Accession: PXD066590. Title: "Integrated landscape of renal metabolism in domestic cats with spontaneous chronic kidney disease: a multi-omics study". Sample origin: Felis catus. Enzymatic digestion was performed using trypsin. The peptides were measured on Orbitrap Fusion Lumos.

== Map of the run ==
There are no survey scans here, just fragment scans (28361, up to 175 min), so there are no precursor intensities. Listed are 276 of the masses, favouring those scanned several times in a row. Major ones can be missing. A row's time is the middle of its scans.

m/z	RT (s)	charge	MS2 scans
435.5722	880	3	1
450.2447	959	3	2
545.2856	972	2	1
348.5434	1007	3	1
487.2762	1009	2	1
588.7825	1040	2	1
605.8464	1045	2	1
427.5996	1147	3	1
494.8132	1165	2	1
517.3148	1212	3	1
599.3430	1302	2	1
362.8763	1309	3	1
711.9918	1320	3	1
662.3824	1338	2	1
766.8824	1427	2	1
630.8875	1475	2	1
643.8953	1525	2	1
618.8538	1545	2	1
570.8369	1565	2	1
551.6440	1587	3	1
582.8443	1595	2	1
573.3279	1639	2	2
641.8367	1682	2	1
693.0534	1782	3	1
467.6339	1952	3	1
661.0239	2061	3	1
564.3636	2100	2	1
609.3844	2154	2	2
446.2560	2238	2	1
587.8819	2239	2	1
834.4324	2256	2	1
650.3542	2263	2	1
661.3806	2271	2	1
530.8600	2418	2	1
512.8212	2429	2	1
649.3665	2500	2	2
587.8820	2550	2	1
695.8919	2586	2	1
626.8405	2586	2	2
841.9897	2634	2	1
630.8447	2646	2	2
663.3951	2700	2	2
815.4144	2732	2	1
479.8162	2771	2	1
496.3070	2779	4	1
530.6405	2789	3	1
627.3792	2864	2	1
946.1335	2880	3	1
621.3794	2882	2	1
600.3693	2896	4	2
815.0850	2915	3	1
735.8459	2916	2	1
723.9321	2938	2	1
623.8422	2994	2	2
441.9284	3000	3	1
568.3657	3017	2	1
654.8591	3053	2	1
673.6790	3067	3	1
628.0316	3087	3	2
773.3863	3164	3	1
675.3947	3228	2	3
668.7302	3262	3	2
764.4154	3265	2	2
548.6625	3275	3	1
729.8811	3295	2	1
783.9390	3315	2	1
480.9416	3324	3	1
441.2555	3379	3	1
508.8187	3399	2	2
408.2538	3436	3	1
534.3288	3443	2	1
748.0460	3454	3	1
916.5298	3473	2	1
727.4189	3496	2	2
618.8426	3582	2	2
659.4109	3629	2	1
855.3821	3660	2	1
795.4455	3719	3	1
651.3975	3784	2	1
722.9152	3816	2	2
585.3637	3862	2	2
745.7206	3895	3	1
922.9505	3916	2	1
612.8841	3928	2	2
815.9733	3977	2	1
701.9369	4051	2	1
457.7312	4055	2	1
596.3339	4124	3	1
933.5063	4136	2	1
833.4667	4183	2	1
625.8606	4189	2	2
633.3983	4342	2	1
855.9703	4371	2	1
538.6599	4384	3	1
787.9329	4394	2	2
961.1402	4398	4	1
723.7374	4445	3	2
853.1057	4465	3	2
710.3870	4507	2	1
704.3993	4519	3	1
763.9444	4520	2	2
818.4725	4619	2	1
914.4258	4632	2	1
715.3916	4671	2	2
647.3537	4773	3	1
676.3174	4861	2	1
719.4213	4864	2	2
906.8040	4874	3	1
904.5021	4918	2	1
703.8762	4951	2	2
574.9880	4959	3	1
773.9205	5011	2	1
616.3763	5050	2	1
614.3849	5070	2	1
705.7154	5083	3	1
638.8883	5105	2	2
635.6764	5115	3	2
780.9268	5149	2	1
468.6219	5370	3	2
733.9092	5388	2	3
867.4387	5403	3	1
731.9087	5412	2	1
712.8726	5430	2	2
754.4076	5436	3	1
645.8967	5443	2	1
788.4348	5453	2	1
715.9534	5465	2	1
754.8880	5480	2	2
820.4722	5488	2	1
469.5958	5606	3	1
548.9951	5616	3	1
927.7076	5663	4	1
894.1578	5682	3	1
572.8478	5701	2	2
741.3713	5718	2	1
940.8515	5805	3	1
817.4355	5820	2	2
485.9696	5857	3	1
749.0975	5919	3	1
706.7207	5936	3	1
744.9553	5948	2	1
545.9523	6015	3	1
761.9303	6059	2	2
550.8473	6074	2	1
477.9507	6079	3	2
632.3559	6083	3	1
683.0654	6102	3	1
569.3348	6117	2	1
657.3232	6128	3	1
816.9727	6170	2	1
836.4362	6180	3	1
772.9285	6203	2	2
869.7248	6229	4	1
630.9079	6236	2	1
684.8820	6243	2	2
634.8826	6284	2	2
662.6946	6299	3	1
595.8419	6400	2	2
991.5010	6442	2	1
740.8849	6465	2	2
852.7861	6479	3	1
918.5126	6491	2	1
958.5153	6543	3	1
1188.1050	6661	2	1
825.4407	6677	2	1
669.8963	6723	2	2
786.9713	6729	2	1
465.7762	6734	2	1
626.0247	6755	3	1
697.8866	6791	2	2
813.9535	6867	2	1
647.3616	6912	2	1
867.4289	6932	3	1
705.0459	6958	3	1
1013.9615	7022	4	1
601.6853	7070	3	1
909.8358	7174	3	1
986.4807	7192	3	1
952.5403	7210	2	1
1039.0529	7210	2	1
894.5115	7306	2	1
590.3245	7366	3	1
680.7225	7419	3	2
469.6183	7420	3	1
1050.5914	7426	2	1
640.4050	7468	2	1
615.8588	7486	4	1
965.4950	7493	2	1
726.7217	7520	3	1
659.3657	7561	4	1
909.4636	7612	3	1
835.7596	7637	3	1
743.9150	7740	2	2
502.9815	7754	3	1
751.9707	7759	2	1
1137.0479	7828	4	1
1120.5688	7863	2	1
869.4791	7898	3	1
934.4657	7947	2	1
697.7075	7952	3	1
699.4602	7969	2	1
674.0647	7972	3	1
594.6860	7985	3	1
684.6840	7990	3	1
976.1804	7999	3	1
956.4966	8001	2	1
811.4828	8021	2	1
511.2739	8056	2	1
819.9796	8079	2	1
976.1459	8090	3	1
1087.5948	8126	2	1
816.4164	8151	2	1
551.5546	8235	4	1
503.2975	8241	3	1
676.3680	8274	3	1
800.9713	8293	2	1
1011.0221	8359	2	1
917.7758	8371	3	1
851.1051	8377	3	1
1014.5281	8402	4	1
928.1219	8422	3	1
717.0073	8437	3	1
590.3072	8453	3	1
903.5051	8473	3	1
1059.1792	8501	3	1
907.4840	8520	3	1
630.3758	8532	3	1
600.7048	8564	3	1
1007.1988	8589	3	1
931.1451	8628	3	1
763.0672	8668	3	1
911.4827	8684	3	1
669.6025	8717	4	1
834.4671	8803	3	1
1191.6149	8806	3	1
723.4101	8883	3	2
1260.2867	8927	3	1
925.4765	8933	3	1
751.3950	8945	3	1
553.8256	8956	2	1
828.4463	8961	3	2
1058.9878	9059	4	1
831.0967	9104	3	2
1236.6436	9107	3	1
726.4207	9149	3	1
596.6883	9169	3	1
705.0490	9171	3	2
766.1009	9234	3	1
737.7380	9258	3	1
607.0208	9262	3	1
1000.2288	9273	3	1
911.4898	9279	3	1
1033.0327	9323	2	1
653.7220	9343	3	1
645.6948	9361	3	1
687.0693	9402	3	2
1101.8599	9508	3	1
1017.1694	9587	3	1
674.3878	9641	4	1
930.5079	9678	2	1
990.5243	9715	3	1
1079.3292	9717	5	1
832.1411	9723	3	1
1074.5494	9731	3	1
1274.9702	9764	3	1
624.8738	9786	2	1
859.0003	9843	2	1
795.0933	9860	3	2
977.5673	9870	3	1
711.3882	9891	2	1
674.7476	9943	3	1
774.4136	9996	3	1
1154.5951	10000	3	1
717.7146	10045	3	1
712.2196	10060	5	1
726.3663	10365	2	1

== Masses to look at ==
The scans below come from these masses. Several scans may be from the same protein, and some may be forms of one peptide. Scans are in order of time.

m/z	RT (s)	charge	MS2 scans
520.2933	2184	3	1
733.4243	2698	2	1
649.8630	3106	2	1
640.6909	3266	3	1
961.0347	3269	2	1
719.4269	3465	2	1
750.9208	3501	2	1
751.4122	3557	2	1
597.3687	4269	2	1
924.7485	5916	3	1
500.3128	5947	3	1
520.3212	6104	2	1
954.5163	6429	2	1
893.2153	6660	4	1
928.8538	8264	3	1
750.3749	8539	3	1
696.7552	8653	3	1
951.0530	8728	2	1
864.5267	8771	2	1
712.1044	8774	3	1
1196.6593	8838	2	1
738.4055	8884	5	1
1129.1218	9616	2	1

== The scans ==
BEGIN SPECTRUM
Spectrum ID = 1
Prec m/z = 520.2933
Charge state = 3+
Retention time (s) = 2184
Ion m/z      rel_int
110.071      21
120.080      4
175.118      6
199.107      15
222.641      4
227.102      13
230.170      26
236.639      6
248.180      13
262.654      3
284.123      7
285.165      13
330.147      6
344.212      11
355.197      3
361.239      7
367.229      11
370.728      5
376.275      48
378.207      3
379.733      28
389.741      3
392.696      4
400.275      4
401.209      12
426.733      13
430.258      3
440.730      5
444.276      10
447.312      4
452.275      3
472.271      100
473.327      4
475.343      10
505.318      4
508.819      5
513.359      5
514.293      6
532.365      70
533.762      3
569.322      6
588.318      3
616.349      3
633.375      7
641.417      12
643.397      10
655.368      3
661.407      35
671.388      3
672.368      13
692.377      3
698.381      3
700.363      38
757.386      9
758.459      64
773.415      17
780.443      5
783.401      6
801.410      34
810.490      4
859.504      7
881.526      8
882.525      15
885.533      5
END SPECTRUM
First choice: (+229.16)-NQPMTPEGVK(+229.16)
Estimated probability: 99%
Identified fragments:
199.107 TP internal
227.102 PE internal
230.170 whole tag
284.123 PEG internal
330.147 PMT internal
344.212 b1
370.728 y5-H2O 2+
376.275 y1
379.733 y5 2+
430.258 y6 2+
444.276 a2
472.271 b2
475.343 y2
514.293 precursor-H2O 3+
532.365 y3
569.322 b3
643.397 y4-H2O
661.407 y4
672.368 a4
700.363 b4
758.459 y5
773.415 a5
783.401 b5-H2O
801.410 b5
859.504 y6

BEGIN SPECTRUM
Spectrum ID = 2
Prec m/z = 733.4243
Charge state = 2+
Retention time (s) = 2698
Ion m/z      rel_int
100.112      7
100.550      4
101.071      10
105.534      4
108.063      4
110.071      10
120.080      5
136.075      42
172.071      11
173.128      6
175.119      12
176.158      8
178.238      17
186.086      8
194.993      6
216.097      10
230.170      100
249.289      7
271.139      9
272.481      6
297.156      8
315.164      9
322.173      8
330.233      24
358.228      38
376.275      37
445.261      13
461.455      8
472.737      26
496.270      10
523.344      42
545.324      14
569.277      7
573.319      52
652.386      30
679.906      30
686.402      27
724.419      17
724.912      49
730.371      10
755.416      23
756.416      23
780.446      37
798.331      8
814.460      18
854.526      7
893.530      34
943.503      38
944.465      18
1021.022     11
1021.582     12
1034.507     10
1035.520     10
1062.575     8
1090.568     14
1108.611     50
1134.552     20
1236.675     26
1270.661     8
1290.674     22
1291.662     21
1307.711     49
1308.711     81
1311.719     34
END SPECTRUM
First choice: (+229.16)-QSQIQEFK(+229.16)
Estimated probability: 99%
Identified fragments:
101.071 immonium Q
120.080 immonium F
216.097 SQ internal
230.170 whole tag
330.233 a1
358.228 b1
376.275 y1
445.261 b2
523.344 y2
545.324 a3
573.319 b3
652.386 y3
686.402 b4
724.419 precursor-H2O 2+
724.912 precursor-NH3 2+
780.446 y4
814.460 b5
893.530 y5
943.503 b6
1021.582 y6
1062.575 a7
1090.568 b7
1108.611 y7

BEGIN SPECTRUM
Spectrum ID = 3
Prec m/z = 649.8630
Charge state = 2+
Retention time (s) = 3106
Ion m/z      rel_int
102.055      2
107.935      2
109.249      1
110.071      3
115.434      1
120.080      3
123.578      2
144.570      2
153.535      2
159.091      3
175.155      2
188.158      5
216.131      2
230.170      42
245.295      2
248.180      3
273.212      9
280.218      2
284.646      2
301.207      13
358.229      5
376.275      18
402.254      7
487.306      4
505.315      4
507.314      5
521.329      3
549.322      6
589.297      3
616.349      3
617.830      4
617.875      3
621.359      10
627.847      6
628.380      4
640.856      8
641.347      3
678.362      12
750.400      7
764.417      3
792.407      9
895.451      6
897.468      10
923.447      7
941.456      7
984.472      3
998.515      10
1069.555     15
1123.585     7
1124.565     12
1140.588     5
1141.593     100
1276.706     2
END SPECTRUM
First choice: (+229.16)-ATFENMK(+229.16)
Estimated probability: 99%
Identified fragments:
102.055 immonium E
120.080 immonium F
230.170 whole tag
273.212 a1
301.207 b1
376.275 y1
402.254 b2
507.314 y2
521.329 a3
549.322 b3
621.359 y3
640.856 precursor-H2O 2+
641.347 precursor-NH3 2+
678.362 b4
750.400 y4
764.417 a5
792.407 b5
895.451 a6
897.468 y5
923.447 b6
998.515 y6

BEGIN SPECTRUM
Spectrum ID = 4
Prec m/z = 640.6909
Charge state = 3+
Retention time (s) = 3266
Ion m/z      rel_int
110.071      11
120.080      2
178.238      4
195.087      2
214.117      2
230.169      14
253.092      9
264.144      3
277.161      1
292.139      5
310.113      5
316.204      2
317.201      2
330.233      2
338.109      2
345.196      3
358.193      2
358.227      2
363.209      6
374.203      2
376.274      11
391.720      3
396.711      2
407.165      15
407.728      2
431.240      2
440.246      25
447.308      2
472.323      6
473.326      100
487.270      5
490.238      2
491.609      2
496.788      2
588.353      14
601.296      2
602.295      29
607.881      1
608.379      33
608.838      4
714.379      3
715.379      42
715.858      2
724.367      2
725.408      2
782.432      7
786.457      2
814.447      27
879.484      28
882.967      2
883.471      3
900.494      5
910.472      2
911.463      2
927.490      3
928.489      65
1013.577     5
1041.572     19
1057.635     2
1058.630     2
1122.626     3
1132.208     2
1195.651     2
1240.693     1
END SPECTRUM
First choice: (+229.16)-QEDLVNIPGHDPK(+229.16)
Estimated probability: 99%
Identified fragments:
110.071 immonium H
195.087 GH internal
214.117 VN internal
230.169 whole tag
253.092 HD internal
292.139 PGH internal
310.113 GHD internal
330.233 a1
358.227 b1
363.209 y4 2+
376.274 y1
391.720 y5 2+
407.165 PGHD internal
431.240 y6-H2O 2+
440.246 y6 2+
473.326 y2
487.270 b2
496.788 y7 2+
588.353 y3
602.295 b3
715.379 b4
715.858 b11-NH3 2+
724.367 b11 2+
725.408 y4
782.432 y5
786.457 a5
814.447 b5
879.484 y6
900.494 a6
910.472 b6-H2O
911.463 b6-NH3
928.489 b6
1013.577 a7
1041.572 b7
1195.651 b9

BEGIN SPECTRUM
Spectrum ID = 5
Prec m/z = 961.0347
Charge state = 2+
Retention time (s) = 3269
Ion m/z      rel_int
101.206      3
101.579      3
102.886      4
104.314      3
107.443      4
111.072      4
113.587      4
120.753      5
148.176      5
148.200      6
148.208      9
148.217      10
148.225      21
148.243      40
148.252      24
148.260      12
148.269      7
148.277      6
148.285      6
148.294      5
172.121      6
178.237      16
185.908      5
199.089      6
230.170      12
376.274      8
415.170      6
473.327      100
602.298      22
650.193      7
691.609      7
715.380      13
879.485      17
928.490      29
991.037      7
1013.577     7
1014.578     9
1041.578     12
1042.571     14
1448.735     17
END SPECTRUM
First choice: (+229.16)-QEDLVNIPGHDPK(+229.16) with an M+1 precursor
Estimated probability: 99%
Identified fragments:
230.170 whole tag
376.274 y1
473.327 y2
602.298 b3
715.380 b4
879.485 y6
928.490 b6
1013.577 a7
1014.578 a7 13C
1041.578 b7
1042.571 b7 13C

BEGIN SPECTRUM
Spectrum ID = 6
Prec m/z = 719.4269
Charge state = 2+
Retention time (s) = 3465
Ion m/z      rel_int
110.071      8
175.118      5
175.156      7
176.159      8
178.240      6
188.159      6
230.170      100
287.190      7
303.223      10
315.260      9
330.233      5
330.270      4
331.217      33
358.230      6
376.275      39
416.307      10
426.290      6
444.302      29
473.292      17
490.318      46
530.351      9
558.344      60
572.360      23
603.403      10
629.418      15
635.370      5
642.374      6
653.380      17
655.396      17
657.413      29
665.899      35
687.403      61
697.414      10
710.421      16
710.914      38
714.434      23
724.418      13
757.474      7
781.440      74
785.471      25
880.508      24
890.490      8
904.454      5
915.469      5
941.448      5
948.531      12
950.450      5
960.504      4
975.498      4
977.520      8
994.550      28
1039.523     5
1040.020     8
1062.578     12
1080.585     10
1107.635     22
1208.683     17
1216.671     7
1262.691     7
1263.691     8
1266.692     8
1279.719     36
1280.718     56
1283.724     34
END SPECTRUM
First choice: (+229.16)-TLNVGAYNK(+229.16)
Estimated probability: 99%
Identified fragments:
230.170 whole tag
303.223 a1
331.217 b1
376.275 y1
416.307 a2
426.290 b2-H2O
444.302 b2
473.292 y2-NH3
490.318 y2
530.351 a3
558.344 b3
629.418 a4
635.370 y3-H2O
653.380 y3
657.413 b4
697.414 b5-NH3
710.421 precursor-H2O 2+
710.914 precursor-NH3 2+
714.434 b5
724.418 y4
757.474 a6
781.440 y5
785.471 b6
880.508 y6
948.531 b7
977.520 y7-NH3
994.550 y7
1062.578 b8
1107.635 y8

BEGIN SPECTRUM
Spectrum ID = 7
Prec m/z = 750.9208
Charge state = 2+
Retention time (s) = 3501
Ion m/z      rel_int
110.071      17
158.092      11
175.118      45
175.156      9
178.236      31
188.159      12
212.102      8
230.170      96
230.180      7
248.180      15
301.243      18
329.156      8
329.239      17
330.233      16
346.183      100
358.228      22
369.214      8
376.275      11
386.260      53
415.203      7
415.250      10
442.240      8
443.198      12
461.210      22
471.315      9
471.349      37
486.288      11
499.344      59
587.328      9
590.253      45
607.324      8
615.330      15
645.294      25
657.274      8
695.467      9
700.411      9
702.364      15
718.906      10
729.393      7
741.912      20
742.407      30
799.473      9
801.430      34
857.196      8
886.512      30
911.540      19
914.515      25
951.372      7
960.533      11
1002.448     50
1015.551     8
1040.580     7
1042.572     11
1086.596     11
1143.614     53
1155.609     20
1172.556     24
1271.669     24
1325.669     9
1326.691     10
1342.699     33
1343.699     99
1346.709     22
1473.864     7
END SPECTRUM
First choice: (+229.16)-QGAESVLQNGLR
Estimated probability: 99%
Identified fragments:
158.092 y1-NH3
175.118 y1
230.170 whole tag
330.233 a1
358.228 b1
415.250 b2
442.240 y4-NH3
486.288 b3
587.328 y5
615.330 b4
700.411 y6
702.364 b5
741.912 precursor-H2O 2+
742.407 precursor-NH3 2+
799.473 y7
801.430 b6
886.512 y8
914.515 b7
1015.551 y9
1042.572 b8
1086.596 y10
1143.614 y11

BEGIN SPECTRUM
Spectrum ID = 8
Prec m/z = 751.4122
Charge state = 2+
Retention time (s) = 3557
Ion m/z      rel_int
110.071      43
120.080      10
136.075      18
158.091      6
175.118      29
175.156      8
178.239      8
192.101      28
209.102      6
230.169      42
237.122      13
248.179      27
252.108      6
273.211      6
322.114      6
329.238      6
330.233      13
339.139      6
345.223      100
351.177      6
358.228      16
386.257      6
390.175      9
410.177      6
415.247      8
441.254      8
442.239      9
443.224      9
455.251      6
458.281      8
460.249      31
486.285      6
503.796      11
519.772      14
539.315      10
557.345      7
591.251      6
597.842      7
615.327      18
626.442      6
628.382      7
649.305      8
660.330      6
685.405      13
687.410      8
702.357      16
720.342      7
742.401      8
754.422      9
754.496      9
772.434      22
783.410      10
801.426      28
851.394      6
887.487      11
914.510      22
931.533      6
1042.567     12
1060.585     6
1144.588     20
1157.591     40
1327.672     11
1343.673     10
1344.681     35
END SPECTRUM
Against scan 7, this peptide measures about 0.98 Da heavier. Recurring here: that scan's b2, b3, b4, b5, b6, b7, b8 and y1. Moved by the same mass: that scan's y8 to 887.487, y11 to 1144.588.
First choice: (+229.16)-QGAESVLQN(+0.98)GLR
Estimated probability: 99%
Identified fragments:
158.091 y1-NH3
175.118 y1
230.169 whole tag
330.233 a1
345.223 y3
358.228 b1
415.247 b2
442.239 y4-H2O
443.224 y4-NH3
460.249 y4
486.285 b3
615.327 b4
702.357 b5
742.401 precursor-H2O 2+
783.410 b6-H2O
801.426 b6
887.487 y8
914.510 b7
1042.567 b8
1144.588 y11
1157.591 b9

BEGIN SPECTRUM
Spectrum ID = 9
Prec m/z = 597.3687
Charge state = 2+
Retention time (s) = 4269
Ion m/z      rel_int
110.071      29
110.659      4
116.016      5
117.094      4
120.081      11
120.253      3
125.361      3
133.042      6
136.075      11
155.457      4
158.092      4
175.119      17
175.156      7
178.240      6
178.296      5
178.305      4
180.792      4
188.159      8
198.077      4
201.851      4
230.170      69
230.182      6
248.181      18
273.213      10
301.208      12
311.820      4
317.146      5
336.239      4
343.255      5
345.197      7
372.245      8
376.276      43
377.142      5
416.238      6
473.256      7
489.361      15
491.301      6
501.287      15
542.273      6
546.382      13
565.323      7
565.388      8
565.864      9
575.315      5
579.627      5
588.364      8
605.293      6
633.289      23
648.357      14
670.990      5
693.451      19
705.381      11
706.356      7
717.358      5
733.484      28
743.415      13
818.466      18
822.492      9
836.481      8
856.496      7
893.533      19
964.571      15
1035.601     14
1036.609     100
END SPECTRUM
First choice: (+229.16)-AAEFGLK(+229.16)
Estimated probability: 99%
Identified fragments:
120.081 immonium F
230.170 whole tag
273.213 a1
301.208 b1
372.245 b2
376.276 y1
489.361 y2
501.287 b3
546.382 y3
588.364 precursor-H2O 2+
648.357 b4
693.451 y4
705.381 b5
818.466 b6
822.492 y5
893.533 y6

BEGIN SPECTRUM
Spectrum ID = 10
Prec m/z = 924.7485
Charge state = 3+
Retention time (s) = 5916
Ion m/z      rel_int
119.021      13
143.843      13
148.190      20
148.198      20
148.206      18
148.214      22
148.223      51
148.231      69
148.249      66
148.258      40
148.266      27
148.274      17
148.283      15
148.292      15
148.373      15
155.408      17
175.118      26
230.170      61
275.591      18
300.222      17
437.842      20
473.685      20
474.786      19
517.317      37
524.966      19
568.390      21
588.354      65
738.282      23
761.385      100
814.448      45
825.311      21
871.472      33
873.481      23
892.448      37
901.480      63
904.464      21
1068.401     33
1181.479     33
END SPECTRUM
First choice: (+229.16)-SISAPESPSENDFLENSSGGSC(+57.02)DR with an M+1 precursor
Estimated probability: 90%
Identified fragments:
175.118 y1
230.170 whole tag
517.317 b3
588.354 b4
738.282 y7
814.448 b6
825.311 y8
873.481 a7
901.480 b7
1068.401 y10
1181.479 y11

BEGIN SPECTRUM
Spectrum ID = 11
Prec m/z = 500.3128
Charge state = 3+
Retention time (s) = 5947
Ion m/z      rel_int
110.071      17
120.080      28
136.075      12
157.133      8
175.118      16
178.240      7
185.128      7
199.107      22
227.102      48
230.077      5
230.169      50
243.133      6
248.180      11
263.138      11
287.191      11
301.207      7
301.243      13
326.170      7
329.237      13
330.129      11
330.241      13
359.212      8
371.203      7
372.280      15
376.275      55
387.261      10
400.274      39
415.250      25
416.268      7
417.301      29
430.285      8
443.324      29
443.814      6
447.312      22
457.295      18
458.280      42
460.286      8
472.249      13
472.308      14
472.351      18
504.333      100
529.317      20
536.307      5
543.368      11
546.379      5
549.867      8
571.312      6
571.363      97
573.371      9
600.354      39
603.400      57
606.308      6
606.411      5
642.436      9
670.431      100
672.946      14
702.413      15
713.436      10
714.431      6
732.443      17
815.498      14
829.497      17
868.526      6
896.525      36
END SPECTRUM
First choice: (+229.16)-EVLVPEVGAK(+229.16)
Estimated probability: 99%
Identified fragments:
199.107 PE-CO internal
227.102 PE internal
230.169 whole tag
326.170 VPE internal
359.212 b1
376.275 y1
415.250 y6 2+
430.285 a2
447.312 y2
458.280 b2
504.333 y3
543.368 a3
571.363 b3
603.400 y4
642.436 a4
670.431 b4
714.431 y5-H2O
732.443 y5
829.497 y6
868.526 a6
896.525 b6

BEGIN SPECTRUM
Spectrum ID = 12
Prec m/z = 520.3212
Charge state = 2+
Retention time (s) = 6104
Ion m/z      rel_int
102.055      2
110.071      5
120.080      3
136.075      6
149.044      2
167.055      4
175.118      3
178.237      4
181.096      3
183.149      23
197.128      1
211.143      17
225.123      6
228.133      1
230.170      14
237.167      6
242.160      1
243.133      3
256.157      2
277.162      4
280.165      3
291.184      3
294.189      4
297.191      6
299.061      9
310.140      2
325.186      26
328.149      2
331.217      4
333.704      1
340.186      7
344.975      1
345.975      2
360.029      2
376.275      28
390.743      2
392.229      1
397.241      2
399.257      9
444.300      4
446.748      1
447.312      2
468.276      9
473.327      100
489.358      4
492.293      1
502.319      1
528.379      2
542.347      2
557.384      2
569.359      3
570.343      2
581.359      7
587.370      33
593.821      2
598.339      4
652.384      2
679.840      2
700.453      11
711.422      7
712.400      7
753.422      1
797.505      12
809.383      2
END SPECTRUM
First choice: (+42.01)-SLPLNPK(+229.16)
Estimated probability: 99%
Identified fragments:
102.055 a1
183.149 LP-CO internal
211.143 LP internal
225.123 b2-H2O
228.133 LN internal
230.170 whole tag
243.133 b2
325.186 PLN internal
340.186 b3
376.275 y1
390.743 y5-NH3 2+
399.257 y5 2+
473.327 y2
569.359 y3-H2O
570.343 y3-NH3
587.370 y3
700.453 y4
797.505 y5

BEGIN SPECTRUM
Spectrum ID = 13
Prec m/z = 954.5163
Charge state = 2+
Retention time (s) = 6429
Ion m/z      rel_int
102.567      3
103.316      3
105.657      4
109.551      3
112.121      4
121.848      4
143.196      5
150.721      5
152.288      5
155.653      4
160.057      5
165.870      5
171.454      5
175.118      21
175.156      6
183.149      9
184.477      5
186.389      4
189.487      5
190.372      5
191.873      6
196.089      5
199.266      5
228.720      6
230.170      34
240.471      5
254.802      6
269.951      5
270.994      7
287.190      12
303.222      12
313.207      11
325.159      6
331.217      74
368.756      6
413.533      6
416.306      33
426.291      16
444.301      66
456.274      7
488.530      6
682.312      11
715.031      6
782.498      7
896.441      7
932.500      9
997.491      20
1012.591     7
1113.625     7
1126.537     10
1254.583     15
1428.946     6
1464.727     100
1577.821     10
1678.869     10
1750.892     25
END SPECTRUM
First choice: (+229.16)-TIPLQETTLYTQDR
Estimated probability: 99%
Identified fragments:
175.118 y1
230.170 whole tag
303.222 a1
331.217 b1
416.306 a2
426.291 b2-H2O
444.301 b2
682.312 y5
782.498 b5
896.441 y7
997.491 y8
1012.591 b7
1113.625 b8
1126.537 y9
1254.583 y10
1464.727 y12
1577.821 y13

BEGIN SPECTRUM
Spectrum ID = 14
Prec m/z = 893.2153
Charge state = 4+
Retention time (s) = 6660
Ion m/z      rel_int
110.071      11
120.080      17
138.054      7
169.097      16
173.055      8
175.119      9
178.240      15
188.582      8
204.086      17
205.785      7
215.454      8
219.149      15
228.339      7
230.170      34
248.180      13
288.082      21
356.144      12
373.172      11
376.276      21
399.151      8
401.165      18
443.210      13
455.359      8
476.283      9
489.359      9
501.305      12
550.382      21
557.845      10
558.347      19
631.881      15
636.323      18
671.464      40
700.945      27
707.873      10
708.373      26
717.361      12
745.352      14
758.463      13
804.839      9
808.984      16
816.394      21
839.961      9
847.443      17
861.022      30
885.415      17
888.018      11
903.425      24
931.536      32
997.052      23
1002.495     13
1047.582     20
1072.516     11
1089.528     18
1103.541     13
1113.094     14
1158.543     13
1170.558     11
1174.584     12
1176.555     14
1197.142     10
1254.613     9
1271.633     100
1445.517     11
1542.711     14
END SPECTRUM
First choice: (+229.16)-AEEGEASVSSPAMTMSSATDSVDK(+229.16)APVVK(+229.16) with an M+1 precursor
Estimated probability: 99%
Identified fragments:
230.170 whole tag
376.276 y1
550.382 y6 2+
671.464 y4
700.945 y9 2+
717.361 a5
745.352 b5
758.463 y10 2+
808.984 y11 2+
816.394 b6
885.415 b7-H2O
888.018 y13 2+
903.425 b7
931.536 y14 2+
997.052 y15 2+
1002.495 b8
1047.582 y16 2+
1089.528 b9
1113.094 y17 2+
1158.543 b10-H2O
1176.555 b10
1197.142 y19 2+

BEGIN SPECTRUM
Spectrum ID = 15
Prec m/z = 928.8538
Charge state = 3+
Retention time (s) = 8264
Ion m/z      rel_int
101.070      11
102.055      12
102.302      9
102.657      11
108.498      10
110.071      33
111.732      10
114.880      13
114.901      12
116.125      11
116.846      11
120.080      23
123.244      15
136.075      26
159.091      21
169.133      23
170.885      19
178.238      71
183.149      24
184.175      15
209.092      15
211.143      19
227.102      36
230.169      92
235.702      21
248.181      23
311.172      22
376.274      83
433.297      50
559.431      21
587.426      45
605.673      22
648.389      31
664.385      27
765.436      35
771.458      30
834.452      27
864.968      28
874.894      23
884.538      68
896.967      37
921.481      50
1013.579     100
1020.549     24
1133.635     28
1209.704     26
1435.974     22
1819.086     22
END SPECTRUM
First choice: (+229.16)-NVQSLIEPVNQSIIVSGESGAGK(+229.16)
Estimated probability: 99%
Identified fragments:
101.070 immonium Q
102.055 immonium E
230.169 whole tag
311.172 PVN internal
376.274 y1
433.297 y2
648.389 y5
771.458 b5
834.452 y7
884.538 b6
921.481 y8
1013.579 b7
1020.549 y9
1133.635 y10
1209.704 b9

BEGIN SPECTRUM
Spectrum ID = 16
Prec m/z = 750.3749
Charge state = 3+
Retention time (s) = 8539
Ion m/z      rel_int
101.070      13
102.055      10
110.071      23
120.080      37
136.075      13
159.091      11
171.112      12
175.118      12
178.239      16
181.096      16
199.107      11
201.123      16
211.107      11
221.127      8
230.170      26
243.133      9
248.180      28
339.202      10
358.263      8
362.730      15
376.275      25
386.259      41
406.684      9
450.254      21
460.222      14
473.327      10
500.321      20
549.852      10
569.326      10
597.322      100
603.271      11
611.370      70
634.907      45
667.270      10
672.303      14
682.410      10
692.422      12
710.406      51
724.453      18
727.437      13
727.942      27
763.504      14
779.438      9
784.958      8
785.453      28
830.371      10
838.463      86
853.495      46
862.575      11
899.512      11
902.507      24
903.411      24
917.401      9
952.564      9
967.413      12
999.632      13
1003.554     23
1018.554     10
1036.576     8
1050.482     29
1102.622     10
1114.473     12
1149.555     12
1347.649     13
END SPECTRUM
First choice: (+229.16)-GYFIQPTVFSNVTDEM(+15.99)R
Estimated probability: 90%
Identified fragments:
101.070 immonium Q
102.055 immonium E
120.080 immonium F
136.075 immonium Y
175.118 y1
230.170 whole tag
339.202 IQP internal
450.254 b2
569.326 a3
597.322 b3
603.271 y5-CH4SO
667.270 y5
682.410 a4
710.406 b4
838.463 b5
903.411 y8-CH4SO
967.413 y8
1018.554 b7-H2O
1050.482 y9-CH4SO
1114.473 y9
1149.555 y10-CH4SO
1347.649 y12-CH4SO

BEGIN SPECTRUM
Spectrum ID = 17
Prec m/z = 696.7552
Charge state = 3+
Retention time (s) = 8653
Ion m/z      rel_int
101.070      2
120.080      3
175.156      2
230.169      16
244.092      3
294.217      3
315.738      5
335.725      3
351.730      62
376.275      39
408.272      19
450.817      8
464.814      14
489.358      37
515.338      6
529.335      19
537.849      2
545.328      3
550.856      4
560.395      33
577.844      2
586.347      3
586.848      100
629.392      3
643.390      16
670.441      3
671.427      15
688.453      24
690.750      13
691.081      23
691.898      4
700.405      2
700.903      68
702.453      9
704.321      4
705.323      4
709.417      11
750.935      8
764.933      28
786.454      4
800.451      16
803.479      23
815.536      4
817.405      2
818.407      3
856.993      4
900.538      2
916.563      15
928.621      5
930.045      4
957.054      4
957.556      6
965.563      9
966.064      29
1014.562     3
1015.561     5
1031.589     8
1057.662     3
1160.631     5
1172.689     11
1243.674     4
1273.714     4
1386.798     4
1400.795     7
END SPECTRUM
First choice: (+229.16)-K(+229.16)DILEDLDQALK(+229.16)
Estimated probability: 99%
Identified fragments:
101.070 immonium Q
230.169 whole tag
244.092 DQ internal
294.217 b1 2+
351.730 b2 2+
376.275 y1
408.272 b3 2+
464.814 b4 2+
489.358 y2
529.335 b5 2+
560.395 y3
577.844 b6-H2O 2+
586.848 b6 2+
643.390 b7 2+
670.441 y4-H2O
671.427 y4-NH3
688.453 y4
690.750 precursor-H2O 3+
691.081 precursor-NH3 3+
691.898 b8-H2O 2+
700.903 b8 2+
702.453 b2
764.933 b9 2+
786.454 y5-NH3
800.451 b10 2+
803.479 y5
815.536 b3
856.993 b11 2+
916.563 y6
928.621 b4
1014.562 y7-NH3
1031.589 y7
1057.662 b5
1160.631 y8
1172.689 b6
1273.714 y9
1386.798 y10
1400.795 b8

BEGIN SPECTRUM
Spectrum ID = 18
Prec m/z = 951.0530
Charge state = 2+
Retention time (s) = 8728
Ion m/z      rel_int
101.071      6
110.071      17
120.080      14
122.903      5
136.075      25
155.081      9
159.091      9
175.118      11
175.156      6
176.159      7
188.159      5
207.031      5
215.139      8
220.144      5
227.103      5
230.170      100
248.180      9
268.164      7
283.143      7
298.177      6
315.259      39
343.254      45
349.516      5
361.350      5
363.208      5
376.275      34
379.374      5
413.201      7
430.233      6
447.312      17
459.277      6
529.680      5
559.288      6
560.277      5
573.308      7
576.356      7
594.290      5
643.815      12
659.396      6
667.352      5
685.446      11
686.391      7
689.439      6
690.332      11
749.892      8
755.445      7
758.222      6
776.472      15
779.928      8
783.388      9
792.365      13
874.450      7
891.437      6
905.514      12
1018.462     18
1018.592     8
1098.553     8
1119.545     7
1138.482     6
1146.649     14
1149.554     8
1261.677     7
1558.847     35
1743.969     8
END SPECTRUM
First choice: (+229.16)-IPSLDQLESIEAK(+229.16)
Estimated probability: 99%
Identified fragments:
101.071 immonium Q
230.170 whole tag
298.177 PSL internal
315.259 a1
343.254 b1
376.275 y1
413.201 PSLD internal
447.312 y2
576.356 y3
689.439 y4
755.445 b5
776.472 y5
779.928 y12 2+
905.514 y6
1018.592 y7
1146.649 y8
1261.677 y9
1558.847 y12

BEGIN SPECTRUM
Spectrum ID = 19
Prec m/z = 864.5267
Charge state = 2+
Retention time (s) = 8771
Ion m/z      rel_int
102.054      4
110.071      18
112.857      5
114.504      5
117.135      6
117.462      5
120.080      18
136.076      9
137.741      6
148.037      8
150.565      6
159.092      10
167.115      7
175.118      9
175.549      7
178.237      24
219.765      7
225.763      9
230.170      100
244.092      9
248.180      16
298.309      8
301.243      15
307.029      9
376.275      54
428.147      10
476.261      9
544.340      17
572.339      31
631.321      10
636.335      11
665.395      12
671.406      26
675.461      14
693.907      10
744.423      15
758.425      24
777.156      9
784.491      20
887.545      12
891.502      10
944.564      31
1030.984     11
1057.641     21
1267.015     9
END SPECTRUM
First choice: (+229.16)-VGWVLGPDSLVK(+229.16)
Estimated probability: 99%
Identified fragments:
159.092 immonium W
230.170 whole tag
301.243 a1
376.275 y1
544.340 a3
572.339 b3
671.406 b4
675.461 y4
784.491 b5
887.545 y6
944.564 y7
1057.641 y8

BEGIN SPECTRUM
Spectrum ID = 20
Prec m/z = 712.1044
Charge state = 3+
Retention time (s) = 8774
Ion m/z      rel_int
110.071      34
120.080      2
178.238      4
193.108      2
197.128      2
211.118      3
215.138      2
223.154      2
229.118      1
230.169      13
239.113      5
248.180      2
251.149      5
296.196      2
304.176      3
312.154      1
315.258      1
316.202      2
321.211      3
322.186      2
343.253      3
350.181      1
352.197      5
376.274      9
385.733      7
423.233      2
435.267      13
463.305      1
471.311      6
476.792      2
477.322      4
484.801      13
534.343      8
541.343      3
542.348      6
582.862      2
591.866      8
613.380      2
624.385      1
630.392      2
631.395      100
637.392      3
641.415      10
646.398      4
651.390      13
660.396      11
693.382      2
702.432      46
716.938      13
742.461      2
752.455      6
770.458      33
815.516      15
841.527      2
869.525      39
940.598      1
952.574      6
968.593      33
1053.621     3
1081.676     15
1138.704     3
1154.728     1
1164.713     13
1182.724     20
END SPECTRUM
First choice: (+229.16)-DLK(+229.16)PGNVFLVDTK(+229.16) with an M+1 precursor
Estimated probability: 95%
Identified fragments:
120.080 immonium F
230.169 y2-H2O 2+
376.274 y1
476.792 b5-NH3 2+
477.322 y2
542.348 b6 2+
582.862 y8 2+
591.866 b7 2+
651.390 y10-NH3 2+
815.516 b3
952.574 b5-NH3
1154.728 a7
1164.713 y8
1182.724 b7

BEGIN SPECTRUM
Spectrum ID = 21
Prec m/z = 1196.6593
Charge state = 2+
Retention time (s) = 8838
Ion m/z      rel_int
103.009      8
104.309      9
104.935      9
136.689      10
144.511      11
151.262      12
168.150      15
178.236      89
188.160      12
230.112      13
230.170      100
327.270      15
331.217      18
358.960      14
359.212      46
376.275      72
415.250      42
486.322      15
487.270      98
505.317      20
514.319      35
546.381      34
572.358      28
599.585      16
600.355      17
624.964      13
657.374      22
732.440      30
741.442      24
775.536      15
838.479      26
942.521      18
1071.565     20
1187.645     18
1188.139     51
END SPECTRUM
First choice: (+229.16)-GQVLNSNELQELYEGLK(+229.16)
Estimated probability: 99%
Identified fragments:
230.170 whole tag
376.275 y1
415.250 b2
486.322 a3
514.319 b3
546.381 y3
741.442 b5
942.521 b7
1071.565 b8
1187.645 precursor-H2O 2+
1188.139 precursor-NH3 2+

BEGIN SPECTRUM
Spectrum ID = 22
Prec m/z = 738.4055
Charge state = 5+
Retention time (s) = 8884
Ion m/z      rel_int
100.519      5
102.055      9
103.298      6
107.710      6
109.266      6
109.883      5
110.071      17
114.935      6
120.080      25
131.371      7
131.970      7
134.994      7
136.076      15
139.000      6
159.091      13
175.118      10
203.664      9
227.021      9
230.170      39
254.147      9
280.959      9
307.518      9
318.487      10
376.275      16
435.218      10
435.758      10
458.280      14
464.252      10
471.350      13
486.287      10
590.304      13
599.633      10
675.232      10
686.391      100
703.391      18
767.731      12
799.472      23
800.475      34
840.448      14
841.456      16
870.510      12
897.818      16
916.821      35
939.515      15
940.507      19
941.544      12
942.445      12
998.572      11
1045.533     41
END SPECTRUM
First choice: (+229.16)-EVLDIAAGMIK(+229.16)PGVTTEEIDHAVHLAC(+57.02)IAR
Estimated probability: 90%
Identified fragments:
102.055 immonium E
110.071 immonium H
175.118 y1
230.170 whole tag
254.147 PGV internal
458.280 b2
590.304 y5
686.391 b4
703.391 y6
799.472 b5
800.475 b11 2+
840.448 y7
870.510 b6
939.515 y8
941.544 b7
998.572 b8

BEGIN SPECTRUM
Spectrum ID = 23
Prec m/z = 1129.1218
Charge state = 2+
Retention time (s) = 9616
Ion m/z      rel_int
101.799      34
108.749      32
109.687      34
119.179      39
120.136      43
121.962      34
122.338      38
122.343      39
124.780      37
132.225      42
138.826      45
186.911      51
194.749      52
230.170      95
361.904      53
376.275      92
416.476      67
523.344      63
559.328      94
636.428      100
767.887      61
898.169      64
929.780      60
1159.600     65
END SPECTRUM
First choice: (+229.16)-TLDTDLDGVVTFDLFK(+229.16)
Estimated probability: 90%
Identified fragments:
230.170 whole tag
376.275 y1
523.344 y2
559.328 b3
636.428 y3
1159.600 b9

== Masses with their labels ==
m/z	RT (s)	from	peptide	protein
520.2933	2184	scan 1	(+229.16)-NQPMTPEGVK(+229.16)	HSD17B4
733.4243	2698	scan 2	(+229.16)-QSQIQEFK(+229.16)	COX11
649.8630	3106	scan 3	(+229.16)-ATFENMK(+229.16)	Sulfotransferase (A0ABI7XJ22)
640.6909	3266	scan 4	(+229.16)-QEDLVNIPGHDPK(+229.16)	SLC5A12
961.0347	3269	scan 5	(+229.16)-QEDLVNIPGHDPK(+229.16) with an M+1 precursor	SLC5A12
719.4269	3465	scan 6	(+229.16)-TLNVGAYNK(+229.16)	PPT1
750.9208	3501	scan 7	(+229.16)-QGAESVLQNGLR	SLC5A12
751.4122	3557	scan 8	(+229.16)-QGAESVLQN(+0.98)GLR	SLC5A12
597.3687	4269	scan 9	(+229.16)-AAEFGLK(+229.16)	CTH
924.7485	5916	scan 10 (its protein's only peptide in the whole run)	(+229.16)-SISAPESPSENDFLENSSGGSC(+57.02)DR with an M+1 precursor	EIF2AK2 (rests on one peptide)
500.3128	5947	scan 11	(+229.16)-EVLVPEVGAK(+229.16)	MOGS
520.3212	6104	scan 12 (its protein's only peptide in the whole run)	(+42.01)-SLPLNPK(+229.16)	Sm protein F (A0ABI7XT70) (rests on one peptide)
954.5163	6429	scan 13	(+229.16)-TIPLQETTLYTQDR	PPT1
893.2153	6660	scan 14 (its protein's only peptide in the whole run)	(+229.16)-AEEGEASVSSPAMTMSSATDSVDK(+229.16)APVVK(+229.16) with an M+1 precursor	Putative monooxygenase p33MONOX (A0ABI7ZMU5) (rests on one peptide)
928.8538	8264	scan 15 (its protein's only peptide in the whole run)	(+229.16)-NVQSLIEPVNQSIIVSGESGAGK(+229.16)	MYO19 (rests on one peptide)
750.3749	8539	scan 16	(+229.16)-GYFIQPTVFSNVTDEM(+15.99)R	ALDH1A1
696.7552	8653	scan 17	(+229.16)-K(+229.16)DILEDLDQALK(+229.16)	CTH
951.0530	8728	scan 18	(+229.16)-IPSLDQLESIEAK(+229.16)	SLC6A19
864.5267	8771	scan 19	(+229.16)-VGWVLGPDSLVK(+229.16)	KYAT1
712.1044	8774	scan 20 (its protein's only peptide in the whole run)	(+229.16)-DLK(+229.16)PGNVFLVDTK(+229.16) with an M+1 precursor	EIF2AK2 (rests on one peptide)
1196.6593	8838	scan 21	(+229.16)-GQVLNSNELQELYEGLK(+229.16)	PDXK
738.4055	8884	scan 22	(+229.16)-EVLDIAAGMIK(+229.16)PGVTTEEIDHAVHLAC(+57.02)IAR	METAP1
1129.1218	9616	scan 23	(+229.16)-TLDTDLDGVVTFDLFK(+229.16)	IARS1

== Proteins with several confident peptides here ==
- Scans 4, 5, 7 and 8: 2 peptides of Solute carrier family 5 member 12 (SLC5A12, A0ABI7XJU8). These scans cover residues 580-604 of its 619 residues.
- Scans 6 and 13: 2 peptides of Palmitoyl-protein thioesterase 1 (PPT1, A0ABI8AJ61). These scans cover residues 166-174 and 255-268 of its 306 residues.
- Scans 9 and 17: 2 peptides of Cystathionine gamma-lyase (CTH, A0ABI7Y2U1). These scans cover residues 125-131 and 384-395 of its 405 residues.
- Scans 10 and 20: 2 peptides of Eukaryotic translation initiation factor 2 alpha kinase 2 (EIF2AK2, A0ABI7XKG6). These scans cover residues 200-223 and 405-417 of its 542 residues.